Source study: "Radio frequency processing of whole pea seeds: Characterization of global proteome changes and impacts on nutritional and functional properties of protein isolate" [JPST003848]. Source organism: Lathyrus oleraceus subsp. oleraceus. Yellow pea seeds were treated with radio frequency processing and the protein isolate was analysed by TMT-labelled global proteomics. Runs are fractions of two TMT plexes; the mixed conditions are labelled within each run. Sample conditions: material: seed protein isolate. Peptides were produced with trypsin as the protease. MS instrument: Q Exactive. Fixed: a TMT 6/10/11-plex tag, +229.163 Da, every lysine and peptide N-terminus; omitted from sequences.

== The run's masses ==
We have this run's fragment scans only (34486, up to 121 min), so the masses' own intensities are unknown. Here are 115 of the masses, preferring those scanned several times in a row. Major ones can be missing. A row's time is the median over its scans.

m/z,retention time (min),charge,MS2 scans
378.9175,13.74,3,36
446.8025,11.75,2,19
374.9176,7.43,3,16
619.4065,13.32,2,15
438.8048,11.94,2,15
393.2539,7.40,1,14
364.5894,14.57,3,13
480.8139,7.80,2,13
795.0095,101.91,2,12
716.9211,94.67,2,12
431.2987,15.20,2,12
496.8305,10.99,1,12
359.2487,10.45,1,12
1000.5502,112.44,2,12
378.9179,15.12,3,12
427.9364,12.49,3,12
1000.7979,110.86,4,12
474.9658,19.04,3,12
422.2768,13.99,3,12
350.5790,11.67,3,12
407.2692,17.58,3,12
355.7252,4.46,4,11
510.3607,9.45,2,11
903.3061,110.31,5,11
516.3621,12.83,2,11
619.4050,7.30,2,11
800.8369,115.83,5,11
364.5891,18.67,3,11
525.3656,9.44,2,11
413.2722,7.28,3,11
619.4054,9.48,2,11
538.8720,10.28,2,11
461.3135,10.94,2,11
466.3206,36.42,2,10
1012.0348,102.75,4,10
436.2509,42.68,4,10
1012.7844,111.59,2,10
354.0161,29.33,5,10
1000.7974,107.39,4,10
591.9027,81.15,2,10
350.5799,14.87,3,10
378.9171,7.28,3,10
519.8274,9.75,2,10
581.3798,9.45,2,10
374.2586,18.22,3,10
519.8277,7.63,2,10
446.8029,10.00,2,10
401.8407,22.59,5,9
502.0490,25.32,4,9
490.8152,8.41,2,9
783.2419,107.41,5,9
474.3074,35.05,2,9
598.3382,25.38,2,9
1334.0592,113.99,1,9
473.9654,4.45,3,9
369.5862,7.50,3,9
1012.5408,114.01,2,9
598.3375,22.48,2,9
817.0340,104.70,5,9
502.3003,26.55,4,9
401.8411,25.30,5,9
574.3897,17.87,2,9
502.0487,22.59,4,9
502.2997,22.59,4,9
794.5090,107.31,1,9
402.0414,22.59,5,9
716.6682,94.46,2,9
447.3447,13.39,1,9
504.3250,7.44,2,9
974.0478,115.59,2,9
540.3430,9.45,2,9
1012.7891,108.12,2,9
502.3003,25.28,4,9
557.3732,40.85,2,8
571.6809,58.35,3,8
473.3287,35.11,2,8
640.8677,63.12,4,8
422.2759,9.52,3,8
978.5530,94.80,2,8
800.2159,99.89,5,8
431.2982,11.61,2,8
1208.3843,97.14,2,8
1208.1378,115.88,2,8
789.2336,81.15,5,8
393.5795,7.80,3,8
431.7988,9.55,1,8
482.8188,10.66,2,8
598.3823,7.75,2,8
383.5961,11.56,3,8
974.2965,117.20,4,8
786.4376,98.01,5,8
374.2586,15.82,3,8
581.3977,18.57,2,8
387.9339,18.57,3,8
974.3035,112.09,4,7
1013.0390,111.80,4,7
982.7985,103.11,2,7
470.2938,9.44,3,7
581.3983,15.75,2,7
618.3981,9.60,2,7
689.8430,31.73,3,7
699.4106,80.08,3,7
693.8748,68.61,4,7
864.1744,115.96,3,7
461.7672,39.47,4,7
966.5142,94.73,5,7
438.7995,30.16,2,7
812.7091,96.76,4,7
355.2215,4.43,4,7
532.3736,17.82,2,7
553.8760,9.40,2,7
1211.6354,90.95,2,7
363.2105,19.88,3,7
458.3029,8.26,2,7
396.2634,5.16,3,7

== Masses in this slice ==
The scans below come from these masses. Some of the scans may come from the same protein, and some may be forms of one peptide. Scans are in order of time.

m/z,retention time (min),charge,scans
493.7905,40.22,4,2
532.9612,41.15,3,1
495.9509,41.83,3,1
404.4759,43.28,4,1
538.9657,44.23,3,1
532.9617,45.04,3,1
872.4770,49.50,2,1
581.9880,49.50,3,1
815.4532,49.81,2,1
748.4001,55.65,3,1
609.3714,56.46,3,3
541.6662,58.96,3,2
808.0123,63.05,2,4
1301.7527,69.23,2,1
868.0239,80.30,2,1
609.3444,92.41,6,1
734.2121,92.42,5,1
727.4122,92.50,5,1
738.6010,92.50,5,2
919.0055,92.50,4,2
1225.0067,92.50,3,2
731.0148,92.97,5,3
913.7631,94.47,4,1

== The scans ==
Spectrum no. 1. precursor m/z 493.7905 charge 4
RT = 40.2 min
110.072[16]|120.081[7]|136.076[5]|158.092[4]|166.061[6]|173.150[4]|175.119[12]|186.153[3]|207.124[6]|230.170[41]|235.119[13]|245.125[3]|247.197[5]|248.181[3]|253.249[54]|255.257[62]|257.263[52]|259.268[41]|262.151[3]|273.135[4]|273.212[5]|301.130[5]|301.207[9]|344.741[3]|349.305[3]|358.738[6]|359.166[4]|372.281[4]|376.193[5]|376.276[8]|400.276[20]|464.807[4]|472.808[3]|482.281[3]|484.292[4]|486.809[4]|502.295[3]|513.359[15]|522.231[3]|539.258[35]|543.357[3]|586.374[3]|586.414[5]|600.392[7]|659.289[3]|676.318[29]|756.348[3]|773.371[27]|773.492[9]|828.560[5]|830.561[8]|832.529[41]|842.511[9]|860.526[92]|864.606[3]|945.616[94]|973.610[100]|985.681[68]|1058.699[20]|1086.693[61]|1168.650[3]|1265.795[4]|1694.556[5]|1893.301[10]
Rank 1: KEGSLLLPHYNSR - toss-up; alternatively KEGSILLPHYNSR - toss-up
These differ only by I and L, which have the same mass.
Ions assigned, taking the likeliest candidate: 175.119 y(1); 262.151 y(2); 376.193 y(3); 539.258 y(4); 676.318 y(5); 773.371 y(6); 358.738 b(2)^2+; 773.492 b(3); 860.526 b(4); 973.610 b(5); 1086.693 b(6); 600.392 b(7)^2+; 158.092 y(1)-NH3; 245.125 y(2)-NH3; 359.166 y(3)-NH3; 522.231 y(4)-NH3; 659.289 y(5)-NH3; 756.348 y(6)-NH3; 842.511 b(4)-H2O; 832.529 a(4); 945.616 a(5); 1058.699 a(6); 110.072 imm(H); 136.076 imm(Y); 230.170 tag ion

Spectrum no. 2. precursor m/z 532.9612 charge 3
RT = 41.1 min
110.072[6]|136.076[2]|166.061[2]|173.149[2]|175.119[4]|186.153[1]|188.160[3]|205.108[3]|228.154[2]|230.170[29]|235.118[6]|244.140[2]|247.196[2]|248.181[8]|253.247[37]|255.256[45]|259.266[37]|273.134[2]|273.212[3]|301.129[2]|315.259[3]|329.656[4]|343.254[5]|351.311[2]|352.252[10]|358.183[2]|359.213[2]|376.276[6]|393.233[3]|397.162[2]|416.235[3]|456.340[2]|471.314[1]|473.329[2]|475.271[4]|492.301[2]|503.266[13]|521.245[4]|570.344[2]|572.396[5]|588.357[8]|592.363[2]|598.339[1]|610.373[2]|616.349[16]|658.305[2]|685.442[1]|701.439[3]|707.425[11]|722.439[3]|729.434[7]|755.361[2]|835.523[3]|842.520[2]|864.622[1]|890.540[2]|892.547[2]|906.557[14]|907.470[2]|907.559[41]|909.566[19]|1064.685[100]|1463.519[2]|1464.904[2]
Rank 1: EGSLLLPHYNS[Dehydrated]R - long shot; alternatively EGSILLPHYNS[Dehydrated]R - long shot
These differ only by I and L, which have the same mass.
Ions assigned, taking the likeliest candidate: 175.119 y(1); 244.140 y(2); 358.183 y(3); 521.245 y(4); 658.305 y(5); 329.656 y(5)^2+; 755.361 y(6); 359.213 b(1); 416.235 b(2); 503.266 b(3); 616.349 b(4); 729.434 b(5); 842.520 b(6); 598.339 b(4)-H2O; 475.271 a(3); 588.357 a(4); 701.439 a(5); 110.072 imm(H); 136.076 imm(Y); 230.170 tag ion

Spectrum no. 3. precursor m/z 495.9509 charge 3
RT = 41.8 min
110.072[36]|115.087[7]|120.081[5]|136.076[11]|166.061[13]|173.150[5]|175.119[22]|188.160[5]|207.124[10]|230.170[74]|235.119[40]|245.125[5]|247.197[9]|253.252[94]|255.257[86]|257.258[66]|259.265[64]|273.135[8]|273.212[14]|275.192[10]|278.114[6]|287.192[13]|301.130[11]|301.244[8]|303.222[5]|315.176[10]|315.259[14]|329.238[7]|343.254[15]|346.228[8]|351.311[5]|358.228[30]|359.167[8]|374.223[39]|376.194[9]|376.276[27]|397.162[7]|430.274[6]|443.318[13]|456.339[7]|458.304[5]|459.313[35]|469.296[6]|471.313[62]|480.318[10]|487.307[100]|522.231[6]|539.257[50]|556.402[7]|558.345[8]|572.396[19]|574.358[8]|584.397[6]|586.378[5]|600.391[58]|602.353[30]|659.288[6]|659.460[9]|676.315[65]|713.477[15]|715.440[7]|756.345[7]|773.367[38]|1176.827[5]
Rank 1: GSLLLPHYNSR - toss-up; alternatively GSILLPHYNSR - toss-up
These differ only by I and L, which have the same mass.
Ions assigned, taking the likeliest candidate: 175.119 y(1); 376.194 y(3); 539.257 y(4); 676.315 y(5); 773.367 y(6); 287.192 b(1); 374.223 b(2); 487.307 b(3); 600.391 b(4); 713.477 b(5); 245.125 y(2)-NH3; 359.167 y(3)-NH3; 522.231 y(4)-NH3; 659.288 y(5)-NH3; 756.345 y(6)-NH3; 469.296 b(3)-H2O; 346.228 a(2); 459.313 a(3); 572.396 a(4); 110.072 imm(H); 136.076 imm(Y); 230.170 tag ion

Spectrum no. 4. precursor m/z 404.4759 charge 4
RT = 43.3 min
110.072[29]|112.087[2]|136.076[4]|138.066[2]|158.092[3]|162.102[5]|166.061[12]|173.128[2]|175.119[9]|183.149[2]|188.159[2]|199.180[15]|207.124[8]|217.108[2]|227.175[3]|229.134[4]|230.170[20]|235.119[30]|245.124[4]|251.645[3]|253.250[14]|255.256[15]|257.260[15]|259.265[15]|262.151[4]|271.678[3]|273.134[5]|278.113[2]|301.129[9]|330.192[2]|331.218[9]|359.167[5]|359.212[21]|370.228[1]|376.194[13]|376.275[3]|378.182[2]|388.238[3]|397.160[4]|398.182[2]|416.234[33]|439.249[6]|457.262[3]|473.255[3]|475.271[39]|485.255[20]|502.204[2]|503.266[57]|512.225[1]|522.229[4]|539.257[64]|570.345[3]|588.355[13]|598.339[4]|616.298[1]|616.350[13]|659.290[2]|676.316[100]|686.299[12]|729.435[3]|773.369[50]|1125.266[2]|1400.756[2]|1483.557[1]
Rank 1: EGSLLLPHYNSR - toss-up; alternatively EGSILLPHYNSR - toss-up
These differ only by I and L, which have the same mass.
Ions assigned, taking the likeliest candidate: 175.119 y(1); 262.151 y(2); 376.194 y(3); 539.257 y(4); 676.316 y(5); 773.369 y(6); 359.212 b(1); 416.234 b(2); 503.266 b(3); 616.350 b(4); 729.435 b(5); 158.092 y(1)-NH3; 245.124 y(2)-NH3; 359.167 y(3)-NH3; 522.229 y(4)-NH3; 659.290 y(5)-NH3; 378.182 y(6)-H2O^2+; 485.255 b(3)-H2O; 598.339 b(4)-H2O; 331.218 a(1); 388.238 a(2); 475.271 a(3); 588.355 a(4); 199.180 int LL-CO; 207.124 int PH-CO; 227.175 int LL; 235.119 int PH; 273.134 int HY-CO; 278.113 int YN; 301.129 int HY; 398.182 int PHY; 502.204 int HYNS; 512.225 int PHYN; 110.072 imm(H); 112.087 imm(R-NH3); 136.076 imm(Y); 230.170 tag ion

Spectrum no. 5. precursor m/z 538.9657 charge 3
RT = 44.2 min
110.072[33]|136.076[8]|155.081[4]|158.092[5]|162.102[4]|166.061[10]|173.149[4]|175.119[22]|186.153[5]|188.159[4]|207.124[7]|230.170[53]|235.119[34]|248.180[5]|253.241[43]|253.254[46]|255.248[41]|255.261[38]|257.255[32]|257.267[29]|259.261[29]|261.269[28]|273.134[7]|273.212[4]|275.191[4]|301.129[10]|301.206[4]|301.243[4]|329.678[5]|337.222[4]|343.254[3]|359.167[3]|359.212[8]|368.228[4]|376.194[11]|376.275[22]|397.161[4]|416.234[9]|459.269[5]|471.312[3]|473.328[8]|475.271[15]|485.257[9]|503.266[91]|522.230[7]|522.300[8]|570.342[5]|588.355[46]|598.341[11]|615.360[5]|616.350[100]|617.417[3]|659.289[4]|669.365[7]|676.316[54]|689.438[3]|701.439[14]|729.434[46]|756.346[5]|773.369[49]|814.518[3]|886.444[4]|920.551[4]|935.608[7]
Rank 1: EGSLLLPHYNSR - toss-up; alternatively EGSILLPHYNSR - toss-up
These differ only by I and L, which have the same mass.
Ions assigned, taking the likeliest candidate: 175.119 y(1); 376.194 y(3); 676.316 y(5); 773.369 y(6); 886.444 y(7); 359.212 b(1); 416.234 b(2); 503.266 b(3); 616.350 b(4); 729.434 b(5); 158.092 y(1)-NH3; 359.167 y(3)-NH3; 522.230 y(4)-NH3; 659.289 y(5)-NH3; 756.346 y(6)-NH3; 485.257 b(3)-H2O; 598.341 b(4)-H2O; 475.271 a(3); 588.355 a(4); 701.439 a(5); 207.124 int PH-CO; 235.119 int PH; 273.134 int HY-CO; 301.129 int HY; 110.072 imm(H); 136.076 imm(Y); 230.170 tag ion

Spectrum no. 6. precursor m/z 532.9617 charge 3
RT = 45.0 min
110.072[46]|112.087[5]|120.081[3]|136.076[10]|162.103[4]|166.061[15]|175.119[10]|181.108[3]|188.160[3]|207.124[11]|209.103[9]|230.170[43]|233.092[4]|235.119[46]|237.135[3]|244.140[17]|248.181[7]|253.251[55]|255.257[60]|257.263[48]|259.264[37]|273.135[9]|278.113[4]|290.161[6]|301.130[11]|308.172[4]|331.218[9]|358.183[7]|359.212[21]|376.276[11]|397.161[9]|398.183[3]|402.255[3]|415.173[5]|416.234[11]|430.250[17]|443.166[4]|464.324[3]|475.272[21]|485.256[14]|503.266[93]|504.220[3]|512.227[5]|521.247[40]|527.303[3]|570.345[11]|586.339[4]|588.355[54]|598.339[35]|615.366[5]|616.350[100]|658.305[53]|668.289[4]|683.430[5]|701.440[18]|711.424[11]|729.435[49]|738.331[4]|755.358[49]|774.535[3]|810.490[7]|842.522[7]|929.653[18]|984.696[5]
Rank 1: EGSLLLPHYNS[Dehydrated]R - toss-up; alternatively EGSILLPHYNS[Dehydrated]R - toss-up
These differ only by I and L, which have the same mass.
Ions assigned, taking the likeliest candidate: 175.119 y(1); 244.140 y(2); 358.183 y(3); 521.247 y(4); 658.305 y(5); 755.358 y(6); 359.212 b(1); 416.234 b(2); 503.266 b(3); 616.350 b(4); 729.435 b(5); 842.522 b(6); 504.220 y(4)-NH3; 738.331 y(6)-NH3; 485.256 b(3)-H2O; 598.339 b(4)-H2O; 711.424 b(5)-H2O; 331.218 a(1); 475.272 a(3); 588.355 a(4); 701.440 a(5); 207.124 int PH-CO; 235.119 int PH; 273.135 int HY-CO; 278.113 int YN; 301.130 int HY; 398.183 int PHY; 415.173 int HYN; 512.227 int PHYN; 110.072 imm(H); 112.087 imm(R-NH3); 136.076 imm(Y); 230.170 tag ion

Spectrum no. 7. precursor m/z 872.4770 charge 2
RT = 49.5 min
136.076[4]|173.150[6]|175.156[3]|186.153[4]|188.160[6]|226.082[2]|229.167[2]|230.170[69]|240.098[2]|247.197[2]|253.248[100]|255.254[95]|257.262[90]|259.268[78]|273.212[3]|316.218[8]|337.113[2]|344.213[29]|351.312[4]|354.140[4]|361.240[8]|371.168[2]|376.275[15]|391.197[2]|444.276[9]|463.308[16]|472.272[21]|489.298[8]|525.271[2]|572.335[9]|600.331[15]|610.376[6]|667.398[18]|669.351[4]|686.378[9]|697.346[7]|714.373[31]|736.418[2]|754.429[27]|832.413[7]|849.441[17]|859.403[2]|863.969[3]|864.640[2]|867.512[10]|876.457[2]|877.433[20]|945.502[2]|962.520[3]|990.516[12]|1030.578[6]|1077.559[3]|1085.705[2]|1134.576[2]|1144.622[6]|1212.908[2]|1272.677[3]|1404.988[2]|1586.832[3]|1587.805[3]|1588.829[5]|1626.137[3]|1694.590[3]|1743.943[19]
Rank 1: NQQNYLSGFSK - near certain
Ions assigned: 376.275 y(1); 463.308 y(2); 610.376 y(3); 667.398 y(4); 754.429 y(5); 867.512 y(6); 1030.578 y(7); 1144.622 y(8); 1272.677 y(9); 344.213 b(1); 472.272 b(2); 600.331 b(3); 714.373 b(4); 877.433 b(5); 990.516 b(6); 1077.559 b(7); 1134.576 b(8); 736.418 y(5)-H2O; 697.346 b(4)-NH3; 316.218 a(1); 444.276 a(2); 572.335 a(3); 686.378 a(4); 849.441 a(5); 962.520 a(6); 863.969 precursor-NH3^2+; 1743.943 precursor; 371.168 int QQN; 391.197 int NYL; 136.076 imm(Y); 230.170 tag ion

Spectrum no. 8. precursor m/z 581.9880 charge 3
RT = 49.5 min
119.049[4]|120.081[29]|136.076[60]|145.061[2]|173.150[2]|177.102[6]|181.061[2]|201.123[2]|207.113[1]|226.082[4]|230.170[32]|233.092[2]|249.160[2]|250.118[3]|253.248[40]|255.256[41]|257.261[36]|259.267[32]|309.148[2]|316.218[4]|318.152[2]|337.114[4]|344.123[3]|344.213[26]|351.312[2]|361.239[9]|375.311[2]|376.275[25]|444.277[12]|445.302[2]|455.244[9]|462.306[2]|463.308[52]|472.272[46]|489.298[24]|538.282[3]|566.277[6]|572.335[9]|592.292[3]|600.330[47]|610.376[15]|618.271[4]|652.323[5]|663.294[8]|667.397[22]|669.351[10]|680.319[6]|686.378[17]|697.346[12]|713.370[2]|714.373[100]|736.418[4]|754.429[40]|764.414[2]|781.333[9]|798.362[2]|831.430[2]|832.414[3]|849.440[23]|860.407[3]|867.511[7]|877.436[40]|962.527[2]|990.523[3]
Same neutral mass as scan 7, at another charge and at about the same time. Recurring here: scan 7's b(5), b(6), y(1), y(2), y(3), y(4), y(5) and y(6).
Rank 1: NQQNYLSGFSK - near certain
Ions assigned: 376.275 y(1); 463.308 y(2); 610.376 y(3); 667.397 y(4); 754.429 y(5); 867.511 y(6); 344.213 b(1); 472.272 b(2); 600.330 b(3); 714.373 b(4); 877.436 b(5); 990.523 b(6); 445.302 y(2)-H2O; 736.418 y(5)-H2O; 455.244 b(2)-NH3; 697.346 b(4)-NH3; 860.407 b(5)-NH3; 316.218 a(1); 444.277 a(2); 572.335 a(3); 686.378 a(4); 849.440 a(5); 962.527 a(6); 145.061 int SG; 201.123 int LS; 120.081 imm(F); 136.076 imm(Y); 230.170 tag ion

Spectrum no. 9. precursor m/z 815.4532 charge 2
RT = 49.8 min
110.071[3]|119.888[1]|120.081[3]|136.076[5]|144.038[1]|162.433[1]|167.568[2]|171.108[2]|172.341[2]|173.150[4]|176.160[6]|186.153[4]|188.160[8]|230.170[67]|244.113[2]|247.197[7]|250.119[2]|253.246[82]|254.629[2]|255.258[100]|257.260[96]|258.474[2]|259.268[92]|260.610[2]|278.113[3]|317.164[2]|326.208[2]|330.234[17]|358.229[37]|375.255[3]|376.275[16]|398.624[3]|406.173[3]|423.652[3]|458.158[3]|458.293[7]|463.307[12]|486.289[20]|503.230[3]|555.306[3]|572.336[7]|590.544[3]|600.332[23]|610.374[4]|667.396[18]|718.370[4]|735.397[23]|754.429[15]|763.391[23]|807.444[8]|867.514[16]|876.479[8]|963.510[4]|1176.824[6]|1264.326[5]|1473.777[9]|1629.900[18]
Compared with scan 7, the neutral mass is about 114.05 Da lighter. Recurring here: scan 7's y(1), y(2), y(3), y(4), y(5) and y(6). Shifted by that mass: scan 7's b(2) to 358.229 (b(1) here), b(3) to 486.289 (b(2) here), b(4) to 600.332 (b(3) here), b(5) to 763.391 (b(4) here), b(6) to 876.479 (b(5) here).
Rank 1: QQNYLSGFSK - near certain
Ions assigned: 376.275 y(1); 463.307 y(2); 610.374 y(3); 667.396 y(4); 754.429 y(5); 867.514 y(6); 358.229 b(1); 486.289 b(2); 600.332 b(3); 763.391 b(4); 876.479 b(5); 963.510 b(6); 330.234 a(1); 458.293 a(2); 572.336 a(3); 735.397 a(4); 1629.900 precursor; 406.173 int QNY; 120.081 imm(F); 136.076 imm(Y); 230.170 tag ion

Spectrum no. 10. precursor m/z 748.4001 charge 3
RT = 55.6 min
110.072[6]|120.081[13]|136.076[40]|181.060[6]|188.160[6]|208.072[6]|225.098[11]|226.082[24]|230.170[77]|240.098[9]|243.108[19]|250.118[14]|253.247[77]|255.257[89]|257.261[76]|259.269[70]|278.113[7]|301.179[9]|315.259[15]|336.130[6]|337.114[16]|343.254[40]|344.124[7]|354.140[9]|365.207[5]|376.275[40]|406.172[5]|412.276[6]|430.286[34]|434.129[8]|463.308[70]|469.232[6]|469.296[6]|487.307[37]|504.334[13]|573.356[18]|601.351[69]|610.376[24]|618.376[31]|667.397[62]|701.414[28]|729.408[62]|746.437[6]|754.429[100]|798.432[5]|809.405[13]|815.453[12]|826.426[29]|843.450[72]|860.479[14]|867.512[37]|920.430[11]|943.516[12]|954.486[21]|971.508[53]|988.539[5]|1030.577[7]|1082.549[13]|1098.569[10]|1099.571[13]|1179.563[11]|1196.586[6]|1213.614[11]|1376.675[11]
Against scan 8, this peptide measures about 499.24 Da heavier. The peaks in common include that scan's y(1), y(2), y(3), y(4), y(5) and y(6). Shifted by that mass: scan 8's b(1) to 843.450 (b(6) here), b(2) to 971.508 (b(7) here), b(3) to 1099.571 (b(8) here), b(4) to 1213.614 (b(9) here), b(5) to 1376.675 (b(10) here).
Rank 1: LSGNQNQQNYLSGFSK - near certain
Ions assigned: 376.275 y(1); 463.308 y(2); 610.376 y(3); 667.397 y(4); 754.429 y(5); 867.512 y(6); 1030.577 y(7); 343.254 b(1); 430.286 b(2); 487.307 b(3); 601.351 b(4); 729.408 b(5); 843.450 b(6); 971.508 b(7); 1099.571 b(8); 1213.614 b(9); 1376.675 b(10); 412.276 b(2)-H2O; 469.296 b(3)-H2O; 826.426 b(6)-NH3; 954.486 b(7)-NH3; 1082.549 b(8)-NH3; 1196.586 b(9)-NH3; 315.259 a(1); 573.356 a(4); 701.414 a(5); 815.453 a(6); 943.516 a(7); 243.108 int NQ; 250.118 int NY-CO; 278.113 int NY; 406.172 int QNY; 120.081 imm(F); 136.076 imm(Y); 230.170 tag ion

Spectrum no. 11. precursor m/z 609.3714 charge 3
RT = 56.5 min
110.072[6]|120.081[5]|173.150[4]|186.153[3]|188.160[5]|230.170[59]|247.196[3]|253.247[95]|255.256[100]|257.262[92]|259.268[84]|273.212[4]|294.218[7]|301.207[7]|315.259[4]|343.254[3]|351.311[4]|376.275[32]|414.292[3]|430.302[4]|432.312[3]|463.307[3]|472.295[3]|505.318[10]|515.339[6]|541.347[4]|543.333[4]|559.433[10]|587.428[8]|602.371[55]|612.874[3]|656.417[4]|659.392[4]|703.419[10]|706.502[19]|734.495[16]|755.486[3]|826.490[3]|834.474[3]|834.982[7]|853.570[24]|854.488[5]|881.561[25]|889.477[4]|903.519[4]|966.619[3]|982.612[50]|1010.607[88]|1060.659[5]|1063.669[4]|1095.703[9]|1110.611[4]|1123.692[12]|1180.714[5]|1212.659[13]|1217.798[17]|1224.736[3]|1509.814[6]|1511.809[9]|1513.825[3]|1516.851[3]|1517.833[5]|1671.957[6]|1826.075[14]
Rank 1: KFFEITPEK - toss-up; alternatively KFFELTPEK - toss-up
These differ only by I and L, which have the same mass.
Ions assigned, taking the likeliest candidate: 376.275 y(1); 505.318 y(2); 602.371 y(3); 703.419 y(4); 587.428 b(1); 294.218 b(1)^2+; 734.495 b(2); 881.561 b(3); 1010.607 b(4); 1123.692 b(5); 1224.736 b(6); 612.874 b(6)^2+; 559.433 a(1); 706.502 a(2); 853.570 a(3); 982.612 a(4); 1095.703 a(5); 120.081 imm(F); 230.170 tag ion

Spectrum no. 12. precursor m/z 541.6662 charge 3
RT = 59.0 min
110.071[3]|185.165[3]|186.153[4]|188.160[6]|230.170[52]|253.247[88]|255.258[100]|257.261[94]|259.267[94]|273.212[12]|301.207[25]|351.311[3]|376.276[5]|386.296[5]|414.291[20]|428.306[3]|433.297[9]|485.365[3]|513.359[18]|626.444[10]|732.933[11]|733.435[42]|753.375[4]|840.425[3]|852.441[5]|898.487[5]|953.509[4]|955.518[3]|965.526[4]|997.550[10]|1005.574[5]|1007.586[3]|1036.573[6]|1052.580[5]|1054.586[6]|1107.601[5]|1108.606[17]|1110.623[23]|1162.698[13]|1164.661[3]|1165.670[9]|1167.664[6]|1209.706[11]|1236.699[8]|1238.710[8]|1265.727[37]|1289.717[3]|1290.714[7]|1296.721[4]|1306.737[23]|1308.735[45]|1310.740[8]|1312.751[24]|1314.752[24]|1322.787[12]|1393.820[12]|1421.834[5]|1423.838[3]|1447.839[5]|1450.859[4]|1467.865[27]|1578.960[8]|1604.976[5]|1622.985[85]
Rank 1: AIVIVTVNEGK, carrying a sodium ion in place of a proton (+21.982 Da) at an undetermined site - toss-up
Ions assigned: 376.276 y(1); 433.297 y(2); 898.487 y(6); 997.550 y(7); 1110.623 y(8); 1209.706 y(9); 1322.787 y(10); 301.207 b(1); 414.291 b(2); 513.359 b(3); 626.444 b(4); 273.212 a(1); 386.296 a(2); 485.365 a(3); 1622.985 precursor; 230.170 tag ion

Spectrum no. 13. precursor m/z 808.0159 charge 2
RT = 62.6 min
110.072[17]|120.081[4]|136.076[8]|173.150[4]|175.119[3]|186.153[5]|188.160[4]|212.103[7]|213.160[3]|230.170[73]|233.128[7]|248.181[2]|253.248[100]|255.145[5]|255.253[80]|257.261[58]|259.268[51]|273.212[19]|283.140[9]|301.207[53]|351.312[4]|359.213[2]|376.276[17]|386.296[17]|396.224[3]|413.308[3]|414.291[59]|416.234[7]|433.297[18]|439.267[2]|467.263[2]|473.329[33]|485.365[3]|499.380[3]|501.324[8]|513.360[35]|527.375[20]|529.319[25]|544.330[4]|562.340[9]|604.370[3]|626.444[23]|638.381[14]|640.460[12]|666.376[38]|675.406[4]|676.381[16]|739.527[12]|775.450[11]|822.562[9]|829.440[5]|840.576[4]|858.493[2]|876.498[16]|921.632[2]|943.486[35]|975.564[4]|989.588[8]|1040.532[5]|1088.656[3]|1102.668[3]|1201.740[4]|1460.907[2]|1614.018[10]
Rank 1: unknown

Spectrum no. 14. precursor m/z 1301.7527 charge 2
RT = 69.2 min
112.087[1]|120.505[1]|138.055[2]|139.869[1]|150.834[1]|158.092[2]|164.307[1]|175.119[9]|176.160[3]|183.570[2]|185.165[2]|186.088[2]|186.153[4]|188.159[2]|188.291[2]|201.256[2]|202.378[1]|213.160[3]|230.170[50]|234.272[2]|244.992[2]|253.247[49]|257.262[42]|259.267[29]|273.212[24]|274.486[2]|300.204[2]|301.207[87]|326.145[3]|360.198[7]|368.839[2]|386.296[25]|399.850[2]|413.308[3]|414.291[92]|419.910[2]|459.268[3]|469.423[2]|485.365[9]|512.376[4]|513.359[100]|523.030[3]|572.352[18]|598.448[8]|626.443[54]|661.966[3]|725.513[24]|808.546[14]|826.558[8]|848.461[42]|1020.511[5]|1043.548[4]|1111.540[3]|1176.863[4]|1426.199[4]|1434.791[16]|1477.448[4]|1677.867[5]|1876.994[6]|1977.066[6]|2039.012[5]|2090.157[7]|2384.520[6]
Rank 1: AIVIVTVNEGKGDFELVGQR - near certain
Ions assigned: 175.119 y(1); 360.198 y(3); 459.268 y(4); 572.352 y(5); 848.461 y(7); 1020.511 y(9); 1434.791 y(11); 1677.867 y(13); 1977.066 y(16); 2090.157 y(17); 301.207 b(1); 414.291 b(2); 513.359 b(3); 626.443 b(4); 725.513 b(5); 826.558 b(6); 158.092 y(1)-NH3; 808.546 b(6)-H2O; 273.212 a(1); 386.296 a(2); 485.365 a(3); 598.448 a(4); 185.165 int IV-CO; 186.088 int GQ; 213.160 int IV; 112.087 imm(R-NH3); 230.170 tag ion

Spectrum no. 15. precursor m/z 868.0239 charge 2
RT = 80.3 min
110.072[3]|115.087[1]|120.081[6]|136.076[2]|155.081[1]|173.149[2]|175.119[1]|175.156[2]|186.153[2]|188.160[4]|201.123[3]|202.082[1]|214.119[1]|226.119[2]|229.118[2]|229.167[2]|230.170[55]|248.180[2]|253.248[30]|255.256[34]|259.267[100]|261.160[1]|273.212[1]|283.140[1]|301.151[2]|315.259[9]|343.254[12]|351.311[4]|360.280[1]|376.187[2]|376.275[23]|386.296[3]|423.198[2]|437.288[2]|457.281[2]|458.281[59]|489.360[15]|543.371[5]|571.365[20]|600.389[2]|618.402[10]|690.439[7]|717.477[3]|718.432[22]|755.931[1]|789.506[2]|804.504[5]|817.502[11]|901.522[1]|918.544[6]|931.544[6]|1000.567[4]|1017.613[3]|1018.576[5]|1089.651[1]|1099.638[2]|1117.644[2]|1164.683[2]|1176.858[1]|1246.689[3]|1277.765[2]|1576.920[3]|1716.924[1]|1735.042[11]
Rank 1: LDIFVNSVEIK - near certain
Ions assigned: 376.275 y(1); 489.360 y(2); 618.402 y(3); 717.477 y(4); 804.504 y(5); 918.544 y(6); 1017.613 y(7); 1164.683 y(8); 1277.765 y(9); 343.254 b(1); 458.281 b(2); 571.365 b(3); 718.432 b(4); 817.502 b(5); 931.544 b(6); 1018.576 b(7); 1117.644 b(8); 1246.689 b(9); 600.389 y(3)-H2O; 901.522 y(6)-NH3; 1000.567 b(7)-H2O; 1099.638 b(8)-H2O; 315.259 a(1); 543.371 a(3); 690.439 a(4); 789.506 a(5); 1089.651 a(8); 1735.042 precursor; 201.123 int DI-CO; 202.082 int NS; 214.119 int VN; 229.118 int DI; 261.160 int IF; 283.140 int VNS-H2O; 301.151 int VNS; 376.187 int DIF; 120.081 imm(F); 230.170 tag ion

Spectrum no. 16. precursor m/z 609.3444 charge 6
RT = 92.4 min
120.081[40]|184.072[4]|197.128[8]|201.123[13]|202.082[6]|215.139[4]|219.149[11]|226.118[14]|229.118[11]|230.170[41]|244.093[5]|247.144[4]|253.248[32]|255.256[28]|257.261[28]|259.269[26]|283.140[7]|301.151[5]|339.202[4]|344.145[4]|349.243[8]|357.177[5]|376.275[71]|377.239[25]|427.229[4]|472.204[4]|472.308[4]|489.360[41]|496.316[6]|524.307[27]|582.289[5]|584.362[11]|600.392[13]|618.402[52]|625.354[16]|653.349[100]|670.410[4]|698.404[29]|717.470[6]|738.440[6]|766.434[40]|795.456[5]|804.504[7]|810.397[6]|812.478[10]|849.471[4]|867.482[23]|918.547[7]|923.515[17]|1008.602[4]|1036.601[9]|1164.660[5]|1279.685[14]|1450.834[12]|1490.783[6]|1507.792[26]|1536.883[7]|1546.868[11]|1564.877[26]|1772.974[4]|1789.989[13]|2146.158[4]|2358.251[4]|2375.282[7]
Relative to scan 15, the neutral mass is about 1915.99 Da heavier. The peaks in common include that scan's y(1), y(2), y(3), y(4), y(5) and y(6).
Rank 1: FFEITPEKNPQLQDLDIFVNSVEIK - near certain
Ions assigned: 376.275 y(1); 489.360 y(2); 618.402 y(3); 717.470 y(4); 804.504 y(5); 918.547 y(6); 377.239 b(1); 524.307 b(2); 653.349 b(3); 766.434 b(4); 867.482 b(5); 1450.834 b(8); 1564.877 b(9); 1789.989 b(11); 2146.158 b(14); 600.392 y(3)-H2O; 849.471 b(5)-H2O; 1546.868 b(9)-H2O; 1772.974 b(11)-NH3; 349.243 a(1); 496.316 a(2); 625.354 a(3); 738.440 a(4); 1536.883 a(9); 184.072 int NS-H2O; 197.128 int IT-H2O; 201.123 int DL-CO; 202.082 int NS; 215.139 int IT; 219.149 int FV-CO; 226.118 int PQ; 229.118 int DL; 244.093 int QD; 247.144 int FV; 283.140 int VNS-H2O; 301.151 int VNS; 339.202 int PQL; 344.145 int DLD; 357.177 int LQD; 472.204 int QDLD; 472.308 int KN; 582.289 int PQLQD; 584.362 int PEK; 698.404 int PEKN; 795.456 int PEKNP; 923.515 int PEKNPQ; 120.081 imm(F); 230.170 tag ion

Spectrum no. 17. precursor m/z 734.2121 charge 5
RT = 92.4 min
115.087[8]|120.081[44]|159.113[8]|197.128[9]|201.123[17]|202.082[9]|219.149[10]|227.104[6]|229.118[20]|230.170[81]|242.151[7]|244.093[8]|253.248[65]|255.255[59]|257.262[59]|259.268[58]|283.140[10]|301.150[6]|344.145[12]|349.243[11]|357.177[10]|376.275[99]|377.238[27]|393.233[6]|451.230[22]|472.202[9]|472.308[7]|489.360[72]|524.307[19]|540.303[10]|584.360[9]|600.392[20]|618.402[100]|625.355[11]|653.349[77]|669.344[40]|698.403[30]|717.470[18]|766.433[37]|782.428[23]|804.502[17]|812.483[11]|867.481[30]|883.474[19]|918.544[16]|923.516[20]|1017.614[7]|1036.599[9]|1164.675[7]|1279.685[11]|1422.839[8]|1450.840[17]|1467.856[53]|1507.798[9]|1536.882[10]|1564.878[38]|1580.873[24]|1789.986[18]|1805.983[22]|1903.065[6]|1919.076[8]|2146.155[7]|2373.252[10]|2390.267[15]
Compared with scan 16, the neutral mass is about 16.00 Da heavier. Shared peaks include scan 16's b(8), b(9), y(1), y(2), y(3), y(4), y(5) and y(6). Shifted by that mass: that scan's b(11) to 1805.983.
Rank 1: FFEITPEKNP[Oxidation]QLQDLDIFVNSVEIK - toss-up
Ions assigned: 376.275 y(1); 489.360 y(2); 618.402 y(3); 717.470 y(4); 804.502 y(5); 918.544 y(6); 1017.614 y(7); 1164.675 y(8); 377.238 b(1); 524.307 b(2); 653.349 b(3); 766.433 b(4); 867.481 b(5); 1450.840 b(8); 1564.878 b(9); 1805.983 b(11); 1919.076 b(12); 2390.267 b(16); 600.392 y(3)-H2O; 2373.252 b(16)-NH3; 349.243 a(1); 625.355 a(3); 1422.839 a(8); 1536.882 a(9); 201.123 int DL-CO; 202.082 int NS; 227.104 int PE; 229.118 int DL; 242.151 int QL; 244.093 int QD; 283.140 int VNS-H2O; 301.150 int VNS; 344.145 int DLD; 357.177 int LQD; 472.202 int QDLD; 472.308 int KN; 584.360 int PEK; 698.403 int PEKN; 120.081 imm(F); 230.170 tag ion

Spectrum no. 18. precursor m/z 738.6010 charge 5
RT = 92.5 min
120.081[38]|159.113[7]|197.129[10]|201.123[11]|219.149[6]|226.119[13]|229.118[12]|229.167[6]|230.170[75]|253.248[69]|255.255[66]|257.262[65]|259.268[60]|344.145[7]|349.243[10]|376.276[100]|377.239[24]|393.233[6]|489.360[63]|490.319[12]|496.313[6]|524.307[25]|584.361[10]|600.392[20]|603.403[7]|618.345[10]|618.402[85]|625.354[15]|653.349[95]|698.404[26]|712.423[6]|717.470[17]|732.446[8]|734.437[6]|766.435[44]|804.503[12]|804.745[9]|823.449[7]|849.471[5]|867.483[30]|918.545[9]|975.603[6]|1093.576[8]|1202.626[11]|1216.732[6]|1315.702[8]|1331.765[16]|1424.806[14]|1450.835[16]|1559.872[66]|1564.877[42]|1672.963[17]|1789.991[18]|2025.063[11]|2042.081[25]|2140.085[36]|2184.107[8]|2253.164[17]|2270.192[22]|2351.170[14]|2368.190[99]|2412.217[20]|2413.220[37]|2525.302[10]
Relative to scan 16, this peptide measures about 37.95 Da heavier. Shared peaks include that scan's b(9), b(11), y(1), y(2), y(3), y(4), y(5) and y(6). Shifted by that mass: that scan's b(14) to 2184.107.
Rank 1: FFEITPEKNPQLQDLDIFVNSVEIK with a calcium ion in place of two protons (+37.947 Da); the site is not settled - very likely
Ions assigned: 376.276 y(1); 489.360 y(2); 618.402 y(3); 717.470 y(4); 804.503 y(5); 918.545 y(6); 377.239 b(1); 524.307 b(2); 653.349 b(3); 766.435 b(4); 867.483 b(5); 1093.576 b(7); 1450.835 b(8); 1564.877 b(9); 1789.991 b(11); 2184.107 b(14); 2412.217 b(16); 2525.302 b(17); 600.392 y(3)-H2O; 849.471 b(5)-H2O; 349.243 a(1); 496.313 a(2); 625.354 a(3); 201.123 int LD-CO; 226.119 int PQ; 229.118 int LD; 584.361 int PEK; 698.404 int PEKN; 120.081 imm(F); 230.170 tag ion; 2413.220 b(16) 13C

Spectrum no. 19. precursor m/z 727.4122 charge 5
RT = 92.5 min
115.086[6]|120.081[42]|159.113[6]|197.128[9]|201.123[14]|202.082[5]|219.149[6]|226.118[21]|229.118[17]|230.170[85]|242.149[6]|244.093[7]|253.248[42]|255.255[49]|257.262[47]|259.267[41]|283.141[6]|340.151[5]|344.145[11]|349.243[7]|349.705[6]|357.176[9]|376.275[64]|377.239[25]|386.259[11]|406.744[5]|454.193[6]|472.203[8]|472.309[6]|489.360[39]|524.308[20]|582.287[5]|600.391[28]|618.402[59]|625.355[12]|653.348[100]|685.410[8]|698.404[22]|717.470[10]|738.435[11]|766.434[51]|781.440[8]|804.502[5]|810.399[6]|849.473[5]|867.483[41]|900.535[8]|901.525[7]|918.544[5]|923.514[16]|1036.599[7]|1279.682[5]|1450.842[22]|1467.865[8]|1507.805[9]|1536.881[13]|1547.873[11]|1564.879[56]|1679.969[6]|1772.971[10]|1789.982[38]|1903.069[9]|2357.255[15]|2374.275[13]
Rank 1: unknown

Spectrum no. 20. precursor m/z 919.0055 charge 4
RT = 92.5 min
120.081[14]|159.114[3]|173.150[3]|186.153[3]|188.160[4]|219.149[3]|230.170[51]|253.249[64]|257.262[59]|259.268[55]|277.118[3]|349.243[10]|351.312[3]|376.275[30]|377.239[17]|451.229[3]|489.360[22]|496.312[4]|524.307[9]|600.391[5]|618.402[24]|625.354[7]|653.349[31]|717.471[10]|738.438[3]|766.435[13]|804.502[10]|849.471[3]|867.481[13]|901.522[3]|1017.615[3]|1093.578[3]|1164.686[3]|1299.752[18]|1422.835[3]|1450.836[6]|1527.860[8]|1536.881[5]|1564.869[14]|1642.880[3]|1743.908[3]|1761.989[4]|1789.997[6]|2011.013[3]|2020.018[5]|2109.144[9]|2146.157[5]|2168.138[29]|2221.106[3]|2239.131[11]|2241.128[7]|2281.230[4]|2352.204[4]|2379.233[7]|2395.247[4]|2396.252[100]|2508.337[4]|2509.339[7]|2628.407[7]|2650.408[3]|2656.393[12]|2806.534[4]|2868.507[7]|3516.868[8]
Relative to scan 16, this peptide measures about 21.97 Da heavier. Recurring here: scan 16's b(9), b(11), b(14), y(1), y(2), y(3), y(4) and y(5).
Rank 1: FFEITPEKNPQLQDLDIFVNSVEIK with a sodium ion in place of a proton (+21.982 Da); the site is not settled - very likely
Ions assigned: 376.275 y(1); 489.360 y(2); 618.402 y(3); 717.471 y(4); 804.502 y(5); 1017.615 y(7); 1164.686 y(8); 1527.860 y(11); 1642.880 y(12); 2109.144 y(16); 2806.534 y(20); 377.239 b(1); 524.307 b(2); 653.349 b(3); 766.435 b(4); 867.481 b(5); 1093.578 b(7); 1450.836 b(8); 1564.869 b(9); 1789.997 b(11); 2146.157 b(14); 2396.252 b(16); 2509.339 b(17); 2656.393 b(18); 600.391 y(3)-H2O; 901.522 y(6)-NH3; 849.471 b(5)-H2O; 2379.233 b(16)-NH3; 349.243 a(1); 496.312 a(2); 625.354 a(3); 738.438 a(4); 1422.835 a(8); 1536.881 a(9); 1761.989 a(11); 2628.407 a(18); 277.118 int FE; 120.081 imm(F); 230.170 tag ion

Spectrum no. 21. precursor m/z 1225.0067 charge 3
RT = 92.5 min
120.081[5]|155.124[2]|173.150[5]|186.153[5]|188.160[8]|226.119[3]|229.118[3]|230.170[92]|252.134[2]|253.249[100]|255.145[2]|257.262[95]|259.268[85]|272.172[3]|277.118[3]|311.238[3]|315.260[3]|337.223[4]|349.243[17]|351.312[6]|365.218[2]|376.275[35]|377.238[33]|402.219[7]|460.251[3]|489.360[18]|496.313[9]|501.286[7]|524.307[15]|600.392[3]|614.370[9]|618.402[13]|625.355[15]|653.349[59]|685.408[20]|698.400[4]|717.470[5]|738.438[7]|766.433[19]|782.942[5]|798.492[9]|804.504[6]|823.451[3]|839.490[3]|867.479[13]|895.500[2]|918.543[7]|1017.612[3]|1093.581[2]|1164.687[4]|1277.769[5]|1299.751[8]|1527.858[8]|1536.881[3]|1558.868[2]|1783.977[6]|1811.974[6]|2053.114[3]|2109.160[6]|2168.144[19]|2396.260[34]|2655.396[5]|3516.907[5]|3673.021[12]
Same neutral mass as scan 20, at another charge and at about the same time. A modification may sit on another residue here, which would move the fragments between the two sites. Recurring here: that scan's y(1), y(2), y(3), y(4), y(5), y(7), y(8) and y(16).
Rank 1: FFEITPEKNPQLQDLDIFVNSVEIK with a sodium ion in place of a proton (+21.982 Da) (unlocalised) - very likely
Ions assigned: 376.275 y(1); 489.360 y(2); 618.402 y(3); 717.470 y(4); 804.504 y(5); 918.543 y(6); 1017.612 y(7); 1164.687 y(8); 1277.769 y(9); 2109.160 y(16); 377.238 b(1); 524.307 b(2); 653.349 b(3); 766.433 b(4); 867.479 b(5); 1093.581 b(7); 782.942 b(9)^2+; 895.500 b(11)^2+; 2168.144 b(14); 2396.260 b(16); 600.392 y(3)-H2O; 349.243 a(1); 496.313 a(2); 625.355 a(3); 738.438 a(4); 839.490 a(5); 3673.021 precursor; 685.408 int TPEK; 698.400 int PEKN; 120.081 imm(F); 230.170 tag ion

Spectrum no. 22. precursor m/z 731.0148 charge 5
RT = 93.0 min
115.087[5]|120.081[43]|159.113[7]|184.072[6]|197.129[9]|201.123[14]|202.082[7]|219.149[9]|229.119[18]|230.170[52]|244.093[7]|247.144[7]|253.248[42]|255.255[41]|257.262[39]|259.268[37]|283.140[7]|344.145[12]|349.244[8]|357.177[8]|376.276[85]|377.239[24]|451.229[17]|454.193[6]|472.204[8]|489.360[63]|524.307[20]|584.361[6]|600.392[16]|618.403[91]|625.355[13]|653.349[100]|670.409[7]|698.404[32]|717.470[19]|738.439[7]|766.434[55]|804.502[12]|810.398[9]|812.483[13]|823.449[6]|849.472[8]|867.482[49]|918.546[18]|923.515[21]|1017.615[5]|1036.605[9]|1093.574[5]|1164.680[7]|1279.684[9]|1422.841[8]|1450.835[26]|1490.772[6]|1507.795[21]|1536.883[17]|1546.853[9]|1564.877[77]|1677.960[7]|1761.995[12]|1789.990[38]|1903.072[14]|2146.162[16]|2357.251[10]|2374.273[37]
Same neutral mass as scan 16, at another charge. Shared peaks include that scan's b(11), b(14), y(1), y(2), y(3), y(4), y(5) and y(6).
Rank 1: FFEITPEKNPQLQDLDIFVNSVEIK - near certain
Ions assigned: 376.276 y(1); 489.360 y(2); 618.403 y(3); 717.470 y(4); 804.502 y(5); 918.546 y(6); 1017.615 y(7); 1164.680 y(8); 377.239 b(1); 524.307 b(2); 653.349 b(3); 766.434 b(4); 867.482 b(5); 1093.574 b(7); 1450.835 b(8); 1564.877 b(9); 1789.990 b(11); 1903.072 b(12); 2146.162 b(14); 2374.273 b(16); 600.392 y(3)-H2O; 849.472 b(5)-H2O; 2357.251 b(16)-NH3; 349.244 a(1); 625.355 a(3); 738.439 a(4); 1422.841 a(8); 1536.883 a(9); 1761.995 a(11); 184.072 int NS-H2O; 201.123 int DL-CO; 202.082 int NS; 219.149 int FV-CO; 229.119 int DL; 244.093 int QD; 247.144 int FV; 344.145 int DLD; 357.177 int LQD; 472.204 int QDLD; 584.361 int PEK; 698.404 int PEKN; 923.515 int PEKNPQ; 120.081 imm(F); 230.170 tag ion

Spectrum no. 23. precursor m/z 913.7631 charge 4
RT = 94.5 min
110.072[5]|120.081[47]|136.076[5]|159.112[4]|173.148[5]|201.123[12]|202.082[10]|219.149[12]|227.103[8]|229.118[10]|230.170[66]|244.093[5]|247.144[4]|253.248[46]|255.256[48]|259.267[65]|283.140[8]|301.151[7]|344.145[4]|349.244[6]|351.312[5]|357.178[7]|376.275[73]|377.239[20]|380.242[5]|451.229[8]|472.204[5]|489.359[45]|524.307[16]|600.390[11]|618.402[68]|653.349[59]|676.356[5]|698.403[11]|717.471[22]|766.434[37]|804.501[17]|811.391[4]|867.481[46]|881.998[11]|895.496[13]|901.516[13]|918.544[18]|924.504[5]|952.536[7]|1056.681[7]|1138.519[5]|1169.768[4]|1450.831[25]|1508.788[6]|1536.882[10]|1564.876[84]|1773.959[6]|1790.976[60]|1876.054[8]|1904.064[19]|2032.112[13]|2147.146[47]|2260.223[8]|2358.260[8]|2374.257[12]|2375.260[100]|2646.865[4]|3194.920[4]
Rank 1: FFEITPEKNPQ[Deamidated]LQDLDIFVNSVEIK - long shot; alternatively FFEITPEKNPQLQDLDIFVNSVEIK picked at isotope +1 - long shot; alternatively FFEITPEKNPQLQ[Deamidated]DLDIFVNSVEIK - long shot
Ions assigned, taking the likeliest candidate: 376.275 y(1); 489.359 y(2); 618.402 y(3); 717.471 y(4); 804.501 y(5); 918.544 y(6); 377.239 b(1); 524.307 b(2); 653.349 b(3); 766.434 b(4); 867.481 b(5); 1450.831 b(8); 1564.876 b(9); 1790.976 b(11); 1904.064 b(12); 952.536 b(12)^2+; 2032.112 b(13); 2147.146 b(14); 2260.223 b(15); 2375.260 b(16); 600.390 y(3)-H2O; 901.516 y(6)-NH3; 1773.959 b(11)-NH3; 349.244 a(1); 1536.882 a(9); 1876.054 a(12); 201.123 int DL-CO; 202.082 int NS; 219.149 int FV-CO; 227.103 int PE; 229.118 int DL; 244.093 int QD; 247.144 int FV; 283.140 int VNS-H2O; 301.151 int VNS; 344.145 int DLD; 357.178 int LQD; 472.204 int QDLD; 698.403 int PEKN; 924.504 int PEKNPQ[Deamidated]; 120.081 imm(F); 230.170 tag ion

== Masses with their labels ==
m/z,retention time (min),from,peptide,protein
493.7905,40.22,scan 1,KEGSLLLPHYNSR (I or L uncertain),Vicilin (P13918)
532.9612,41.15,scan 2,EGSLLLPHYNS[Dehydrated]R (only a guess),"Vicilin (P13918), if the peptide is right"
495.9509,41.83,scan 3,GSLLLPHYNSR (I or L uncertain),Vicilin (P13918)
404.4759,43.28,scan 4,EGSLLLPHYNSR (I or L uncertain),Vicilin (P13918)
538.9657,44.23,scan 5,EGSLLLPHYNSR (I or L uncertain),Vicilin (P13918)
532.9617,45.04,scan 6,EGSLLLPHYNS[Dehydrated]R (I or L uncertain),Vicilin (P13918)
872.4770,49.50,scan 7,NQQNYLSGFSK,Vicilin (P13918)
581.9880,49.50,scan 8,NQQNYLSGFSK,Vicilin (P13918)
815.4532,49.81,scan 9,QQNYLSGFSK,Vicilin (P13918)
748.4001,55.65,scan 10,LSGNQNQQNYLSGFSK,Vicilin (P13918)
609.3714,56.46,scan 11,KFFEITPEK (I or L uncertain),Vicilin (P13918)
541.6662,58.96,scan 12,AIVIVTVNEGK with a sodium ion in place of a proton (+21.982 Da); the site is not settled (only a guess),"Vicilin (P13918), if the peptide is right"
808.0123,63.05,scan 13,unknown,-
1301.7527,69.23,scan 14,AIVIVTVNEGKGDFELVGQR,Vicilin (P13918)
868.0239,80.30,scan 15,LDIFVNSVEIK,Vicilin (P13918)
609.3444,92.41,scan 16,FFEITPEKNPQLQDLDIFVNSVEIK,Vicilin (P13918)
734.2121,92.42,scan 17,FFEITPEKNP[Oxidation]QLQDLDIFVNSVEIK (uncertain),"Vicilin (P13918), if the peptide is right"
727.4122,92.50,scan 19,unknown,-
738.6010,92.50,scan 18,FFEITPEKNPQLQDLDIFVNSVEIK with a calcium ion in place of two protons (+37.947 Da); the site is not settled,Vicilin (P13918)
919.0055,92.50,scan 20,"FFEITPEKNPQLQDLDIFVNSVEIK and a sodium ion in place of a proton (+21.982 Da), position not fixed by the fragments",Vicilin (P13918)
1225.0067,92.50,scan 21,FFEITPEKNPQLQDLDIFVNSVEIK with a sodium ion in place of a proton (+21.982 Da); the site is not settled,Vicilin (P13918)
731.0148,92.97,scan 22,FFEITPEKNPQLQDLDIFVNSVEIK,Vicilin (P13918)
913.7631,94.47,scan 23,FFEITPEKNPQ[Deamidated]LQDLDIFVNSVEIK (modification uncertain),Vicilin (P13918)

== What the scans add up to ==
- Scans 1, 3, 4, 5, 6, 7, 8, 9, 10, 11, 14, 15, 16, 18, 20, 21, 22 and 23: 10 peptides of Vicilin (P13918). These scans cover residues 164-179 and 269-326 of its 459 residues. Scans 2, 12 and 17 may belong here too.